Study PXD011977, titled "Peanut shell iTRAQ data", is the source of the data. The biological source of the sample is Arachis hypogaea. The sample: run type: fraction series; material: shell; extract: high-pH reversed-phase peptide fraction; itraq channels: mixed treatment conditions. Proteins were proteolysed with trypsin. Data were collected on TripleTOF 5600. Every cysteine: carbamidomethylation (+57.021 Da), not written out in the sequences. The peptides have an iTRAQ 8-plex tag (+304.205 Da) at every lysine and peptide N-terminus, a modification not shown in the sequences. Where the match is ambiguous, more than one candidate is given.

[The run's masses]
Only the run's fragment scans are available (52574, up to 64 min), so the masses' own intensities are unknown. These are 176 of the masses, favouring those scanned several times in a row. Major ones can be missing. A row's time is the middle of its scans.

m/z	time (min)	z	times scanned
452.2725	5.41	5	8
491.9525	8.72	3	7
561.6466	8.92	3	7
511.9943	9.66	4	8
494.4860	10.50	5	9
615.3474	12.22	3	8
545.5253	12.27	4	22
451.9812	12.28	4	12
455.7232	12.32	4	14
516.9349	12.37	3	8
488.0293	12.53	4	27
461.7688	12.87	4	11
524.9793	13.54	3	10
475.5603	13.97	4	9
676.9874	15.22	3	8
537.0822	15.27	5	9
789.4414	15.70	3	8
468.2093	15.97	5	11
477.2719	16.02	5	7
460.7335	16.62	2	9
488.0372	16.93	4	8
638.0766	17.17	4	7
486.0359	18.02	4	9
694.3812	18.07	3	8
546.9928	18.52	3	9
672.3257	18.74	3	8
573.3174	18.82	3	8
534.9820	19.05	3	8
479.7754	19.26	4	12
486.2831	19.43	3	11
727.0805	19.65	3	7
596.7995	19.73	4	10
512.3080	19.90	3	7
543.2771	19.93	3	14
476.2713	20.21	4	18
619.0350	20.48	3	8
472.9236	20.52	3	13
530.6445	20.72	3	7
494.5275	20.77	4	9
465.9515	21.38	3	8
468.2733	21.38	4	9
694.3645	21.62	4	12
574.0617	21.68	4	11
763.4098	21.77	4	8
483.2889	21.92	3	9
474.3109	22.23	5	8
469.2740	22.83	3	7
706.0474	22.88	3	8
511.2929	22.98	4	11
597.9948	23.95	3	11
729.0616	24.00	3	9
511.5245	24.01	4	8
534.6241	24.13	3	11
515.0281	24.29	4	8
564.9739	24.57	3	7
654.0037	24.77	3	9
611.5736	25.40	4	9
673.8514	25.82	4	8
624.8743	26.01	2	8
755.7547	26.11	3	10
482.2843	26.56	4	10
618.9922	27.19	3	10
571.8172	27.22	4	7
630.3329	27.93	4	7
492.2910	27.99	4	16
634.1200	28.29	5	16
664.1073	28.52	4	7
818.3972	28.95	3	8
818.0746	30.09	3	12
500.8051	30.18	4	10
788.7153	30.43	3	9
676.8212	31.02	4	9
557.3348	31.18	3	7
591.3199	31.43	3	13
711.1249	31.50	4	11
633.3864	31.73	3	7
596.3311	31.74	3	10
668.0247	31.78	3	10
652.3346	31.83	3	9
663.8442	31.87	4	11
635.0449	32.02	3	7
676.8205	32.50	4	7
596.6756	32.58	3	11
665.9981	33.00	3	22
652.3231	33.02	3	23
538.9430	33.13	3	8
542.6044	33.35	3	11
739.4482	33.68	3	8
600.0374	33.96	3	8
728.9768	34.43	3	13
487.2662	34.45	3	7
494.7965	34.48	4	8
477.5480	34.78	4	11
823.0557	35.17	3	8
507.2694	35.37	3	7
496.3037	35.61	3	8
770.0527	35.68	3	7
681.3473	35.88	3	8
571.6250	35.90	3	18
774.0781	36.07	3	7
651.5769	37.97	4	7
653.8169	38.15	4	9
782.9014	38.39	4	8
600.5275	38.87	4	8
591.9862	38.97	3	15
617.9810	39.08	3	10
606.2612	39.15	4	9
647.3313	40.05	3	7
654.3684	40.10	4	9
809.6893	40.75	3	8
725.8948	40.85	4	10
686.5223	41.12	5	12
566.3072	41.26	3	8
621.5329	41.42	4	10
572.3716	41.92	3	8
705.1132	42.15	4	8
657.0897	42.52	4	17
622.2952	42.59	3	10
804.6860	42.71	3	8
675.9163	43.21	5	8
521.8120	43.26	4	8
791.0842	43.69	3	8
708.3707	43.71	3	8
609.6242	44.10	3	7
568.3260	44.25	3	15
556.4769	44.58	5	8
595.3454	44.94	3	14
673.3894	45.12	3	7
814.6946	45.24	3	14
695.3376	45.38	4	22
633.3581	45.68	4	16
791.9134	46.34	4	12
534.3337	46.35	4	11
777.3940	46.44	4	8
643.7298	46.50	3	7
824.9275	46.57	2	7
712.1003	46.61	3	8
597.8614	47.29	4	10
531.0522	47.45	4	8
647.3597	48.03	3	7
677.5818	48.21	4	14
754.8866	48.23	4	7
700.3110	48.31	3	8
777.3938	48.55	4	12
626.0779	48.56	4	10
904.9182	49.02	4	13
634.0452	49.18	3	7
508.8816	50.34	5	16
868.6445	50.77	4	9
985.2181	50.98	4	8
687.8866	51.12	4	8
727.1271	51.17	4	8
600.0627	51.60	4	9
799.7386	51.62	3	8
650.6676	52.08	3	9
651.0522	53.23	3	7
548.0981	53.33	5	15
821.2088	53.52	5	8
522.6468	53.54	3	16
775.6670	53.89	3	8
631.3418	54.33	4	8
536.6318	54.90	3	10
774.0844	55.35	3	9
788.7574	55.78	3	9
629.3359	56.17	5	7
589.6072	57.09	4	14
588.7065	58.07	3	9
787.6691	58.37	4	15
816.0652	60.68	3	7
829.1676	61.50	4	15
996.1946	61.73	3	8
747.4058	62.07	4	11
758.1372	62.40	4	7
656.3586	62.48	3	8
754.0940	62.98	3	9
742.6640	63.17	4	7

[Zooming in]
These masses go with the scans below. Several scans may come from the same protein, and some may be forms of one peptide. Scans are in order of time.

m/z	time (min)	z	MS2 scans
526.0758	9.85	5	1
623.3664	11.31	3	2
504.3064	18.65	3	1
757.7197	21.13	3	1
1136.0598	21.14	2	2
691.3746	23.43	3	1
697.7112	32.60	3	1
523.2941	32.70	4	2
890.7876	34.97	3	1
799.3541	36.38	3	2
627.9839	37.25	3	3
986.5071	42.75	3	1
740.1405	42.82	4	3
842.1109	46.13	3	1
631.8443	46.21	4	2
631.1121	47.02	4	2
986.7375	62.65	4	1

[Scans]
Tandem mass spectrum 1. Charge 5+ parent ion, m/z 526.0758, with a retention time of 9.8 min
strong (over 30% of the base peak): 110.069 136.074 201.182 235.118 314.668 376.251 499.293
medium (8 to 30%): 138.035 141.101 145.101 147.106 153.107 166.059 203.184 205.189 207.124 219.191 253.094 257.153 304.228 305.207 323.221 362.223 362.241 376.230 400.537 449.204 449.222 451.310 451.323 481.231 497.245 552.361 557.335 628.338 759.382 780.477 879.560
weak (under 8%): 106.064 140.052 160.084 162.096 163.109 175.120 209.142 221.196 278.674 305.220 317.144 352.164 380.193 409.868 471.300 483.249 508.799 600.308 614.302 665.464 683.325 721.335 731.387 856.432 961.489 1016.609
Fragment assignments: none made
Rank 1: no reliable match

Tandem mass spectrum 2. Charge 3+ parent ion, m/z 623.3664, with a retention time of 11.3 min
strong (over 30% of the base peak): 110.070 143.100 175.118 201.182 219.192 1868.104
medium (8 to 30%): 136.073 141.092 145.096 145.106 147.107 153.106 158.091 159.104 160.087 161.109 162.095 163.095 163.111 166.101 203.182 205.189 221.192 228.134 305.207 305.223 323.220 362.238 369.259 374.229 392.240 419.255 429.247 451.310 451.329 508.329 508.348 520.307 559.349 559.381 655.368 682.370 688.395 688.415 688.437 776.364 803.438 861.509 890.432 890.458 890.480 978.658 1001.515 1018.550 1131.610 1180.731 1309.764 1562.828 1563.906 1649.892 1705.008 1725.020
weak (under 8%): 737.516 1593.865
Fragment assignments: 1868.104 -> precursor; 175.118 -> y1; 688.395 -> y6; 369.259 -> b1++; 1131.610 -> y10; 559.349 -> y5; 890.458 -> y8; 1180.731 -> b5; 1309.764 -> b6; 158.091 -> y1-NH3; 978.658 -> b3; 429.247 -> y4-NH3; 803.438 -> y7; 737.516 -> b1
Rank 1: KLQSDELATVR - 99%

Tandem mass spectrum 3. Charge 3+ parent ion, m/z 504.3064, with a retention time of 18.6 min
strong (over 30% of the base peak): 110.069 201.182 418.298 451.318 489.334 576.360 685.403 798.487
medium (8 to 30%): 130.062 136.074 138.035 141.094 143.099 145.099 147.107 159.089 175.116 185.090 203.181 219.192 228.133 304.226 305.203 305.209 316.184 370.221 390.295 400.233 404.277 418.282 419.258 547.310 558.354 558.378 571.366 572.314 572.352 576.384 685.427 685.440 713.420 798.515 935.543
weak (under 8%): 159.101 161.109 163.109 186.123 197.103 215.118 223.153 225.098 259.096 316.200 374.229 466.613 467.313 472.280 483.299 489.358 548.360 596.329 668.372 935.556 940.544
Fragment assignments: 110.069 -> Imm-H; 685.403 -> y6; 798.487 -> y7; 418.298 -> b1; 576.360 -> b3; 489.334 -> b2; 558.354 -> b3-H2O; 713.420 -> b4; 316.184 -> y3; 685.427 -> a4; 571.366 -> y5; 370.221 -> NVR internal; 935.543 -> y8; 547.310 -> y10++; 228.133 -> y4-NH3++; 390.295 -> a1; 472.280 -> y4; 940.544 -> b6; 548.360 -> a3; 197.103 -> SH-CO internal; 668.372 -> y6-NH3; 225.098 -> SH internal
Rank 1: LASHLNVRPSI - 99%

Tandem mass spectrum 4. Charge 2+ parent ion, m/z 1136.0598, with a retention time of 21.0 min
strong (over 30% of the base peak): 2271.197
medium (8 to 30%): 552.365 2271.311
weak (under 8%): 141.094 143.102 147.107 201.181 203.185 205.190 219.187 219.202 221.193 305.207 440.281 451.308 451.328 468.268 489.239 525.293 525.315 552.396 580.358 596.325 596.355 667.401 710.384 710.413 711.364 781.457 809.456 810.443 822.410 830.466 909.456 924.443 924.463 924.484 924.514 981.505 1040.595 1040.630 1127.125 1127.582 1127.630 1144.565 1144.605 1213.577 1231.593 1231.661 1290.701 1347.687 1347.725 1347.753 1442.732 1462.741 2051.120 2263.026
Fragment assignments: 2271.197 -> precursor; 552.365 -> y2; 468.268 -> b1; 1040.595 -> y6; 924.463 -> b6; 1127.630 -> y7; 1231.593 -> b9; 1347.725 -> y9; 1462.741 -> y10; 830.466 -> y4; 667.401 -> y3; 710.384 -> b4; 1144.565 -> b8; 981.505 -> b7; 1127.582 -> precursor-NH3++; 809.456 -> b5; 525.293 -> b2; 596.325 -> b3; 1213.577 -> b9-H2O; 781.457 -> a5; 440.281 -> a1; 1290.701 -> y8; 489.239 -> PIYD internal
Rank 1: YGANVDGYSPIYDTK - 99%

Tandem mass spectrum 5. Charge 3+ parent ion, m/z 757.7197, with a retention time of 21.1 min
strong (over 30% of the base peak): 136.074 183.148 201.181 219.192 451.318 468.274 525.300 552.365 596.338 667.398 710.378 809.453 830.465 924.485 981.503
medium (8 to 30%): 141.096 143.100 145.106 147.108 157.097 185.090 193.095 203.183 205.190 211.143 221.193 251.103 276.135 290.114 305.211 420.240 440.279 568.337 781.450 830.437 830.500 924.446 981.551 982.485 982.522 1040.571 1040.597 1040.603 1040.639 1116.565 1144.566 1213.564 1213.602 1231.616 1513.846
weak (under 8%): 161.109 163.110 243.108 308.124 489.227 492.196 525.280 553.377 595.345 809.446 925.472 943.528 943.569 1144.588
The same neutral mass as scan 4, in a different charge state and at about the same time. Shared peaks include scan 4's b4, b5, b7, b8, y2, y3, y4 and y6.
Fragment assignments: 136.074 -> Imm-Y; 710.378 -> b4; 183.148 -> PI-CO internal; 468.274 -> b1; 830.465 -> y4; 552.365 -> y2; 981.503 -> b7; 924.485 -> b6; 667.398 -> y3; 525.300 -> b2; 596.338 -> b3; 451.318 -> y1; 211.143 -> PI internal; 440.279 -> a1; 568.337 -> a3; 1213.564 -> b9-H2O; 1116.565 -> a8; 1040.597 -> y6; 1144.566 -> b8; 290.114 -> GYS-H2O internal; 251.103 -> YS internal; 781.450 -> a5; 943.528 -> y5; 308.124 -> GYS internal; 243.108 -> GAN internal; 809.446 -> b5
Rank 1: YGANVDGYSPIYDTK - 99%

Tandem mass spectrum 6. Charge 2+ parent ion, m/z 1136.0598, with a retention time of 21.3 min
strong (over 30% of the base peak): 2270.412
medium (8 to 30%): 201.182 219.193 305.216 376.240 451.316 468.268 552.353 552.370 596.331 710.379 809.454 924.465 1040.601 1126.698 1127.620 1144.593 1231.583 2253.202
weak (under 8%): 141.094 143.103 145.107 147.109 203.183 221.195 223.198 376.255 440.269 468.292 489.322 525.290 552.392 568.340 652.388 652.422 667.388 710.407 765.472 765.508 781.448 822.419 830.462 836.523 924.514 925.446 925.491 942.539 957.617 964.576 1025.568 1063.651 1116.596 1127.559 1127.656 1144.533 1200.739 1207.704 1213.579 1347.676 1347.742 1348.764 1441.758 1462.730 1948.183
Same precursor as scan 4 and at about the same time. Recurring here: scan 4's b6, b9, y2, y3, y4, y6, y7 and y10.
Fragment assignments: 924.465 -> b6; 451.316 -> y1; 552.370 -> y2; 1040.601 -> y6; 468.268 -> b1; 596.331 -> b3; 710.379 -> b4; 1231.583 -> b9; 809.454 -> b5; 1127.620 -> y7; 667.388 -> y3; 830.462 -> y4; 525.290 -> b2; 1462.730 -> y10; 1127.559 -> precursor-NH3++; 781.448 -> a5; 568.340 -> a3; 1213.579 -> b9-H2O
Rank 1: YGANVDGYSPIYDTK - 99%

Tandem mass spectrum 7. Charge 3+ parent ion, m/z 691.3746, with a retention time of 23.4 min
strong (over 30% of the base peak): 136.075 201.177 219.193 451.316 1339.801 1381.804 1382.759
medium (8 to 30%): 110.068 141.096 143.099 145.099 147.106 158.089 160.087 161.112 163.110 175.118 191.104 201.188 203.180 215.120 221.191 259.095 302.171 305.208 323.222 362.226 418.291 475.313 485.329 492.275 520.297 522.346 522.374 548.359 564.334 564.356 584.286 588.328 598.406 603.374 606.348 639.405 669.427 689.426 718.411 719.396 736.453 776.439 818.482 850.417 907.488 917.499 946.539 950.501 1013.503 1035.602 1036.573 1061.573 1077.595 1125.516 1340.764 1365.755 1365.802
Fragment assignments: 451.316 -> y1; 718.411 -> b4; 522.346 -> y2; 475.313 -> b2; 669.427 -> y3; 1013.503 -> y6; 603.374 -> b3
Rank 1: GLQDVQIN[Deamidated]DNFAK at M+1 - 60%

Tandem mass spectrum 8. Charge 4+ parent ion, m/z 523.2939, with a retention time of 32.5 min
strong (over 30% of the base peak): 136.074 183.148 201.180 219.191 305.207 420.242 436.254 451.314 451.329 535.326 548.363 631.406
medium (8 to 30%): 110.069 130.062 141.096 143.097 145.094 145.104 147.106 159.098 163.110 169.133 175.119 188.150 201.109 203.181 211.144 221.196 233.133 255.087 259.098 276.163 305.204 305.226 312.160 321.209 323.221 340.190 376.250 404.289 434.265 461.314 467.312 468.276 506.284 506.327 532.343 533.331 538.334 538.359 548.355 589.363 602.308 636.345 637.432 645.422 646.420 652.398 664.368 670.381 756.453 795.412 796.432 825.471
Fragment assignments: 451.314 -> y1; 436.254 -> b1; 548.363 -> y2; 535.326 -> b2; 664.368 -> b3; 323.221 -> y3++; 795.412 -> b4; 340.190 -> PLE internal; 645.422 -> y3; 756.453 -> y4-H2O
Rank 1: MVEMPVDPLEPPK - 99%

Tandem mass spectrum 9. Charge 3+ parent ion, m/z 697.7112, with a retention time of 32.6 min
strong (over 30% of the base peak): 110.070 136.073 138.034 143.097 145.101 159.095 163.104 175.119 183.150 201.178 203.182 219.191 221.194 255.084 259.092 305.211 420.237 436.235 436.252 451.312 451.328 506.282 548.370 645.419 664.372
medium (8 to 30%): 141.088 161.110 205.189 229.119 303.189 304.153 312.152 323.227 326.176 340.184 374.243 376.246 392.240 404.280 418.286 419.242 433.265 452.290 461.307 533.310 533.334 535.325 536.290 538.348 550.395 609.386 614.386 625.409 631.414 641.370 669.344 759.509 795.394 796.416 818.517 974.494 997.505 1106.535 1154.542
Fragment assignments: 451.312 -> y1; 664.372 -> b3; 645.419 -> y3; 548.370 -> y2; 436.252 -> b1; 305.211 -> cleaved tag; 1106.535 -> b7; 535.325 -> b2; 795.394 -> b4
Rank 1: MVEMPVDPLEPPK at M+1 - 99%

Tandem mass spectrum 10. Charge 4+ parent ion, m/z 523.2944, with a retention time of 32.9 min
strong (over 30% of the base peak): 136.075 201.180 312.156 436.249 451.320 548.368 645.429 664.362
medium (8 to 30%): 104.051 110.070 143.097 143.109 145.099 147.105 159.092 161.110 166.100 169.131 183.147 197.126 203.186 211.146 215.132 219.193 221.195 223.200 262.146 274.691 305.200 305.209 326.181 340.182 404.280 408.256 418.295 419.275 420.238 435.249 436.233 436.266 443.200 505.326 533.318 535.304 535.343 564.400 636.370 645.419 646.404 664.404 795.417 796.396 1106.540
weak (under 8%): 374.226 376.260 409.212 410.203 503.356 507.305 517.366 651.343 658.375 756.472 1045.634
The same precursor as scan 8 and at about the same time. Recurring here: scan 8's b1, b3, b4, y1, y2 and y3.
Fragment assignments: 451.320 -> y1; 664.362 -> b3; 548.368 -> y2; 312.156 -> PVD internal; 436.249 -> b1; 305.209 -> cleaved tag; 645.419 -> y3; 795.417 -> b4; 274.691 -> y2++; 1106.540 -> b7; 408.256 -> a1; 636.370 -> a3; 104.051 -> Imm-M
Rank 1: MVEMPVDPLEPPK - 99%

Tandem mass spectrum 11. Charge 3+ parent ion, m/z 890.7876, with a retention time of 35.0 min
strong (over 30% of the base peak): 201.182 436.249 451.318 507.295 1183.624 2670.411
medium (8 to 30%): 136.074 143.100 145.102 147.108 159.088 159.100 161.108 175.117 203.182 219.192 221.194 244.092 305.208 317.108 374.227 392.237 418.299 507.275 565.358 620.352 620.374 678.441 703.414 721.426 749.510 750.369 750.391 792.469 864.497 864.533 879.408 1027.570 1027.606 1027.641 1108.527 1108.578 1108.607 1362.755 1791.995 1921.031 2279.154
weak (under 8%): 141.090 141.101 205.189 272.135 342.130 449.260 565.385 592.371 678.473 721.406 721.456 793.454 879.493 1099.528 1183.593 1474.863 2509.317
Fragment assignments: 175.117 -> y1; 1921.031 -> y17; 1027.606 -> y9; 136.074 -> Imm-Y; 2279.154 -> y20; 750.369 -> b4; 1791.995 -> y16; 879.408 -> b5; 449.260 -> b2; 721.406 -> y13-NH3++; 272.135 -> y2-NH3
Rank 1: SGWDEYGIAFGRPSTNIIINR - 90%

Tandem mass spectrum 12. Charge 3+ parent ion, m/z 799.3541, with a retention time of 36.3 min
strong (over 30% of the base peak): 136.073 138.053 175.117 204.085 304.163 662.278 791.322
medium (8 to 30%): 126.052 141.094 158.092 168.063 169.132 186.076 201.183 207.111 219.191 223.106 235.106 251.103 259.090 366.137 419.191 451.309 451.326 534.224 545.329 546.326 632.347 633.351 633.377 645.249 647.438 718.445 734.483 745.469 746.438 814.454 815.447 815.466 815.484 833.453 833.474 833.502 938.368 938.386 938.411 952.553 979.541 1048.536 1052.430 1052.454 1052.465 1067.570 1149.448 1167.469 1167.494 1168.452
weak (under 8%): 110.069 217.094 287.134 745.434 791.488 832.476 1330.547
Fragment assignments: none made
Rank 1: not identified

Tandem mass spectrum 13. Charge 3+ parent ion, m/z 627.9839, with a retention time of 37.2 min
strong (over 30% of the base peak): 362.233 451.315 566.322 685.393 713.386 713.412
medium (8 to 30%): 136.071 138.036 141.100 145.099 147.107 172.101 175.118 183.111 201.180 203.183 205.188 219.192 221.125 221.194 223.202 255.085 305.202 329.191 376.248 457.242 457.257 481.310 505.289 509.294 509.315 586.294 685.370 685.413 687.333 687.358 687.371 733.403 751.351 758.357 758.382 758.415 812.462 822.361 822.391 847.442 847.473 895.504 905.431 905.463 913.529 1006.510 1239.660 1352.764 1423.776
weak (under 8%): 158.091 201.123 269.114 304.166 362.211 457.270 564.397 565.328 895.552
Fragment assignments: 566.322 -> b3; 713.386 -> b4; 685.393 -> a4; 362.233 -> b1; 758.382 -> y7-CH4SO; 687.333 -> y12++; 895.504 -> b6-H2O; 175.118 -> y1; 812.462 -> b5; 509.294 -> b2; 481.310 -> a2; 751.351 -> y6; 586.294 -> y5-CH4SO; 822.391 -> y7; 329.191 -> y3-CH4SO; 304.166 -> GFV internal; 158.091 -> y1-NH3
Rank 1: GFGFVTFATEQAM[Oxidation]R - 99%

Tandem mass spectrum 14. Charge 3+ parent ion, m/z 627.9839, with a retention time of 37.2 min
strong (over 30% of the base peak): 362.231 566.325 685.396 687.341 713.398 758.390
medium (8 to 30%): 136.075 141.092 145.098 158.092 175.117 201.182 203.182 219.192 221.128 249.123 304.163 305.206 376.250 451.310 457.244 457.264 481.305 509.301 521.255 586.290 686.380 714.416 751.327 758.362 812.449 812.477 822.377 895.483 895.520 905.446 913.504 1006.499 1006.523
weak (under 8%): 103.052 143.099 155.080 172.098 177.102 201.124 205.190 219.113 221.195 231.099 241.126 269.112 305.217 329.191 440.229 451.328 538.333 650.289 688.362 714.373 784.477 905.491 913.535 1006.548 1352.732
Same precursor as scan 13 and at about the same time. Shared peaks include scan 13's b1, b2, b3, b4, b5, y1, y7 and y12++.
Fragment assignments: 566.325 -> b3; 713.398 -> b4; 687.341 -> y12++; 362.231 -> b1; 685.396 -> a4; 509.301 -> b2; 481.305 -> a2; 221.128 -> TF-CO internal; 905.446 -> y8-CH4SO; 586.290 -> y5-CH4SO; 175.117 -> y1; 812.449 -> b5; 895.483 -> b6-H2O; 521.255 -> y4; 249.123 -> TF internal; 304.163 -> GFV internal; 751.327 -> y6; 913.504 -> b6; 158.092 -> y1-NH3; 822.377 -> y7; 329.191 -> y3-CH4SO; 650.289 -> y5; 201.124 -> VT internal; 231.099 -> TE internal; 219.113 -> FA internal; 538.333 -> a3
Rank 1: GFGFVTFATEQAM[Oxidation]R - 99%

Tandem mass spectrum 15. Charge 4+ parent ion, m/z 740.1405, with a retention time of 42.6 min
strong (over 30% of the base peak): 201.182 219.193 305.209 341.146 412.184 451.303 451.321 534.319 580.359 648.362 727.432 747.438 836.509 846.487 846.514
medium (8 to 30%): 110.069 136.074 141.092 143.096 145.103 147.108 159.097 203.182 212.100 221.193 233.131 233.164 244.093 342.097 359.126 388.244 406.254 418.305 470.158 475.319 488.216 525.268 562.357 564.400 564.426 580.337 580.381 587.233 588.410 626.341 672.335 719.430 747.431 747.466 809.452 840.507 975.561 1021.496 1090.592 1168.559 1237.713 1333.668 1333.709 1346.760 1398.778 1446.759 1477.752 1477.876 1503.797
Fragment assignments: 727.432 -> y3; 648.362 -> b3; 451.321 -> y1; 412.184 -> PNEA internal; 341.146 -> PNE internal; 846.487 -> b5; 580.359 -> y2; 534.319 -> b2; 1333.668 -> b9; 747.431 -> b4; 1446.759 -> b10; 626.341 -> y8++; 840.507 -> y4; 1398.778 -> y9; 406.254 -> b1; 719.430 -> a4; 525.268 -> PNEAI internal; 488.216 -> FPNE internal; 562.357 -> y2-H2O; 672.335 -> PNEAIF internal
Rank 1: TQNVVEDDQIIFPNEAIFEK - 99%

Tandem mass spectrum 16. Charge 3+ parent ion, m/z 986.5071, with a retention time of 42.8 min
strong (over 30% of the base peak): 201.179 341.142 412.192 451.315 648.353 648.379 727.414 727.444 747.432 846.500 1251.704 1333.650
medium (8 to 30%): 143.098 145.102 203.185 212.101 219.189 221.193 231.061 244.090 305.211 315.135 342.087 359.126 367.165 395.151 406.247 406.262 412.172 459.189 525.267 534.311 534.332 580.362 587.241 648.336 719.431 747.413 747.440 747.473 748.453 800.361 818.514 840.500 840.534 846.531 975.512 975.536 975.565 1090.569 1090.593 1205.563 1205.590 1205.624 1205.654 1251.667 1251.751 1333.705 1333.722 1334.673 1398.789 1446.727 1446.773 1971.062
Same neutral mass as scan 15, at another charge and at about the same time. Recurring here: that scan's b2, b3, b4, b5, b9, y1, y2 and y4.
Fragment assignments: 747.432 -> b4; 846.500 -> b5; 1333.650 -> b9; 451.315 -> y1; 648.353 -> b3; 341.142 -> PNE internal; 1251.704 -> y8; 580.362 -> y2; 1446.727 -> b10; 305.211 -> cleaved tag; 719.431 -> a4; 534.311 -> b2; 1205.590 -> b8; 975.536 -> b6; 406.262 -> b1; 1090.569 -> b7; 840.500 -> y4; 525.267 -> PNEAI internal; 747.413 -> y10-H2O++
Rank 1: TQNVVEDDQIIFPNEAIFEK - 99%

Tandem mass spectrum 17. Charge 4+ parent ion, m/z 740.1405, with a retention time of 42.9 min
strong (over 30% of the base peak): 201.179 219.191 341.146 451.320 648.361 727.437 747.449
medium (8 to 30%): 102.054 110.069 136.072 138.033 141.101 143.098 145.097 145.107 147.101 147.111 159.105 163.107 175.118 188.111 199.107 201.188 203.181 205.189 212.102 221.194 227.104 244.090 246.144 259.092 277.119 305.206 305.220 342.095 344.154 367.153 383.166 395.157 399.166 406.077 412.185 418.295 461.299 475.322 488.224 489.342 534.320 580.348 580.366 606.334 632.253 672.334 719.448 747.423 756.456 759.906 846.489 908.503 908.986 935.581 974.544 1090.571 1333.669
The same precursor as scan 15 and at about the same time. The peaks in common include that scan's b2, b3, b4, b5, b9, y1, y2 and y3.
Fragment assignments: 451.320 -> y1; 648.361 -> b3; 727.437 -> y3; 341.146 -> PNE internal; 747.423 -> b4; 580.366 -> y2; 846.489 -> b5; 412.185 -> PNEA internal; 534.320 -> b2; 1090.571 -> b7; 102.054 -> Imm-E; 1333.669 -> b9; 672.334 -> PNEAIF internal
Rank 1: TQNVVEDDQIIFPNEAIFEK - 90%

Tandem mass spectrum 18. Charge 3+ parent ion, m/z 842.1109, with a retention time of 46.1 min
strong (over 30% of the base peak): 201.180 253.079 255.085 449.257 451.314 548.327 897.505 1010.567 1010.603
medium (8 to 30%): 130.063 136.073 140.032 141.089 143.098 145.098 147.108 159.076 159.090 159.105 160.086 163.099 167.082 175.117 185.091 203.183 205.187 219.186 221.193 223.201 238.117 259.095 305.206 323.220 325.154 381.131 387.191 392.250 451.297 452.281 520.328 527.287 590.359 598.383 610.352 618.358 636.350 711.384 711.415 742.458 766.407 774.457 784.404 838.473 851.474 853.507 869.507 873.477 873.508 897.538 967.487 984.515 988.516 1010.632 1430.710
Fragment assignments: 897.505 -> b6; 451.314 -> y1; 1010.567 -> b7; 784.404 -> b5; 766.407 -> b5-H2O; 988.516 -> y6; 452.281 -> b1; 598.383 -> y2; 873.477 -> y5; 610.352 -> b3
Rank 1: FGTSSLLPSASALDMGSFK - 99%

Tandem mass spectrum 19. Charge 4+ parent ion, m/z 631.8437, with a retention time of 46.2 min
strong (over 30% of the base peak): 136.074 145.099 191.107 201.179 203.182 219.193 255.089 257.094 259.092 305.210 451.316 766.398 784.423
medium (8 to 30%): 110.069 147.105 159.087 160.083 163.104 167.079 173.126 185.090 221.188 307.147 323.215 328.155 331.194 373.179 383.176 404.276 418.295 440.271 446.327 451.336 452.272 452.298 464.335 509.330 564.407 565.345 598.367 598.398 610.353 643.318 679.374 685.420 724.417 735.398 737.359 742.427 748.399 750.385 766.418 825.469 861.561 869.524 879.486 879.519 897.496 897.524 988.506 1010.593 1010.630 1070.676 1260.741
Same neutral mass as scan 18, at another charge and at about the same time. Shared peaks include that scan's b1, b3, b5, b6, y1, y2 and y6.
Fragment assignments: 451.316 -> y1; 305.210 -> cleaved tag; 766.398 -> b5-H2O; 784.423 -> b5; 742.427 -> y4; 897.496 -> b6; 1010.593 -> b7; 685.420 -> y3; 610.353 -> b3; 452.272 -> b1; 679.374 -> b4-H2O; 598.398 -> y2; 988.506 -> y6; 879.486 -> b6-H2O; 724.417 -> y4-H2O
Rank 1: FGTSSLLPSASALDMGSFK - 99%

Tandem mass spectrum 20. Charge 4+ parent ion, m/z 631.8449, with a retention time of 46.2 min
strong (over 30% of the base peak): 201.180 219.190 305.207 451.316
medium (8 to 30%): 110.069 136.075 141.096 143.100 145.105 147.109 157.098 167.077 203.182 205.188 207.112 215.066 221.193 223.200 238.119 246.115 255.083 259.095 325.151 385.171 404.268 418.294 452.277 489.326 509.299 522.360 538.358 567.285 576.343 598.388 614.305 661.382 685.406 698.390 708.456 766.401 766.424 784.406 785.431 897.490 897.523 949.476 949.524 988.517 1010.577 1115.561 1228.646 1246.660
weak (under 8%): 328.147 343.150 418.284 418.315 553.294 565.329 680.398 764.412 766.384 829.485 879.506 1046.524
Same precursor as scan 19 and at about the same time. The peaks in common include that scan's b1, b5, b6, b7, y1, y2, y3 and y6.
Fragment assignments: 451.316 -> y1; 1010.577 -> b7; 452.277 -> b1; 766.401 -> b5-H2O; 949.476 -> y16-NH3++; 988.517 -> y6; 784.406 -> b5; 509.299 -> b2; 897.490 -> b6; 598.388 -> y2; 685.406 -> y3
Rank 1: FGTSSLLPSASALDMGSFK - 99%

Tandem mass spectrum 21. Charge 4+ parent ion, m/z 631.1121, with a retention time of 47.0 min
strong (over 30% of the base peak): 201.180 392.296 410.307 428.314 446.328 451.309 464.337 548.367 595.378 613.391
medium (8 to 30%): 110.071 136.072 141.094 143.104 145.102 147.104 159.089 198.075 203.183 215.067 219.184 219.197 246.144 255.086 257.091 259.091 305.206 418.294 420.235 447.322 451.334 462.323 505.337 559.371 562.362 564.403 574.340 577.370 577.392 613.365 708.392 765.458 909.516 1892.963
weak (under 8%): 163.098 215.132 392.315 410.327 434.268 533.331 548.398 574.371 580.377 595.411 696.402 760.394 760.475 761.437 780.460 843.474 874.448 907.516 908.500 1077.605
Fragment assignments: 548.367 -> y2; 110.071 -> Imm-H; 420.235 -> b1; 874.448 -> b12++; 760.394 -> b10++
Rank 1: DIYQMLLSHNVELIPK - 75%

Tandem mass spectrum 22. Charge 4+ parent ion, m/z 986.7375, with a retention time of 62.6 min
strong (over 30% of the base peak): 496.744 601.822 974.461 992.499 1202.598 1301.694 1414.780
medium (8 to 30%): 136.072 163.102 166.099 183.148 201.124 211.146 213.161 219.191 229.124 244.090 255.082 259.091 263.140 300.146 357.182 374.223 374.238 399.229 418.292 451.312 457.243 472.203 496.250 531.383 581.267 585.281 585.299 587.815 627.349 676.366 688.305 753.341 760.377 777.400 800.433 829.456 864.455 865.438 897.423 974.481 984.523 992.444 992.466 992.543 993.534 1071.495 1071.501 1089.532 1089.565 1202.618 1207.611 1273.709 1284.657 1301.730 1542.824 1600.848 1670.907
Fragment assignments: none made
Rank 1: unassigned

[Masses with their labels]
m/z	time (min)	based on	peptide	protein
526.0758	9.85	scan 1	unknown	-
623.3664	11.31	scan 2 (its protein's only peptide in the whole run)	KLQSDELATVR	PDZ domain-containing protein (A0A445D108) (rests on one peptide)
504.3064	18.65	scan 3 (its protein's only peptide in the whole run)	LASHLNVRPSI	Catalase (A0A445CCX1) (rests on one peptide)
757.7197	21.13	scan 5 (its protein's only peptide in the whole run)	YGANVDGYSPIYDTK	Photosystem II 10 kDa polypeptide, chloroplastic (A0A445CH92) (rests on one peptide)
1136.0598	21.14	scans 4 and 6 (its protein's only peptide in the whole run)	YGANVDGYSPIYDTK	Photosystem II 10 kDa polypeptide, chloroplastic (A0A445CH92) (rests on one peptide)
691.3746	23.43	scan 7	GLQDVQIN[Deamidated]DNFAK at M+1 (uncertain)	SKI-interacting protein SKIP SNW domain-containing protein (A0A444YZQ5), if the peptide is right
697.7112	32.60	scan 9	MVEMPVDPLEPPK at M+1	SKI-interacting protein SKIP SNW domain-containing protein (A0A444YZQ5)
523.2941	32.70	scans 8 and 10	MVEMPVDPLEPPK	SKI-interacting protein SKIP SNW domain-containing protein (A0A444YZQ5)
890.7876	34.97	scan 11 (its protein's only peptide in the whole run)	SGWDEYGIAFGRPSTNIIINR	Pectate lyase superfamily protein domain-containing protein (A0A444YJ72) (rests on one peptide)
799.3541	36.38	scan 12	unknown	-
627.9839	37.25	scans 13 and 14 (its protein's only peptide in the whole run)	GFGFVTFATEQAM[Oxidation]R	RRM domain-containing protein (A0A445CE24) (rests on one peptide)
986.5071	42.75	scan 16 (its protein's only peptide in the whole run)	TQNVVEDDQIIFPNEAIFEK	Pru domain-containing protein (A0A444ZZT1) (rests on one peptide)
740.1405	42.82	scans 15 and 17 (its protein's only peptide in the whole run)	TQNVVEDDQIIFPNEAIFEK	Pru domain-containing protein (A0A444ZZT1) (rests on one peptide)
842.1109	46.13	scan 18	FGTSSLLPSASALDMGSFK	C3H1-type domain-containing protein (A0A445E237)
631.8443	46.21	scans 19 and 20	FGTSSLLPSASALDMGSFK	C3H1-type domain-containing protein (A0A445E237)
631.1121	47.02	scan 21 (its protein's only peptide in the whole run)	DIYQMLLSHNVELIPK (uncertain)	Uncharacterized protein (A0A444XAL8), if the peptide is right (rests on one peptide)
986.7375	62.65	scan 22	unknown	-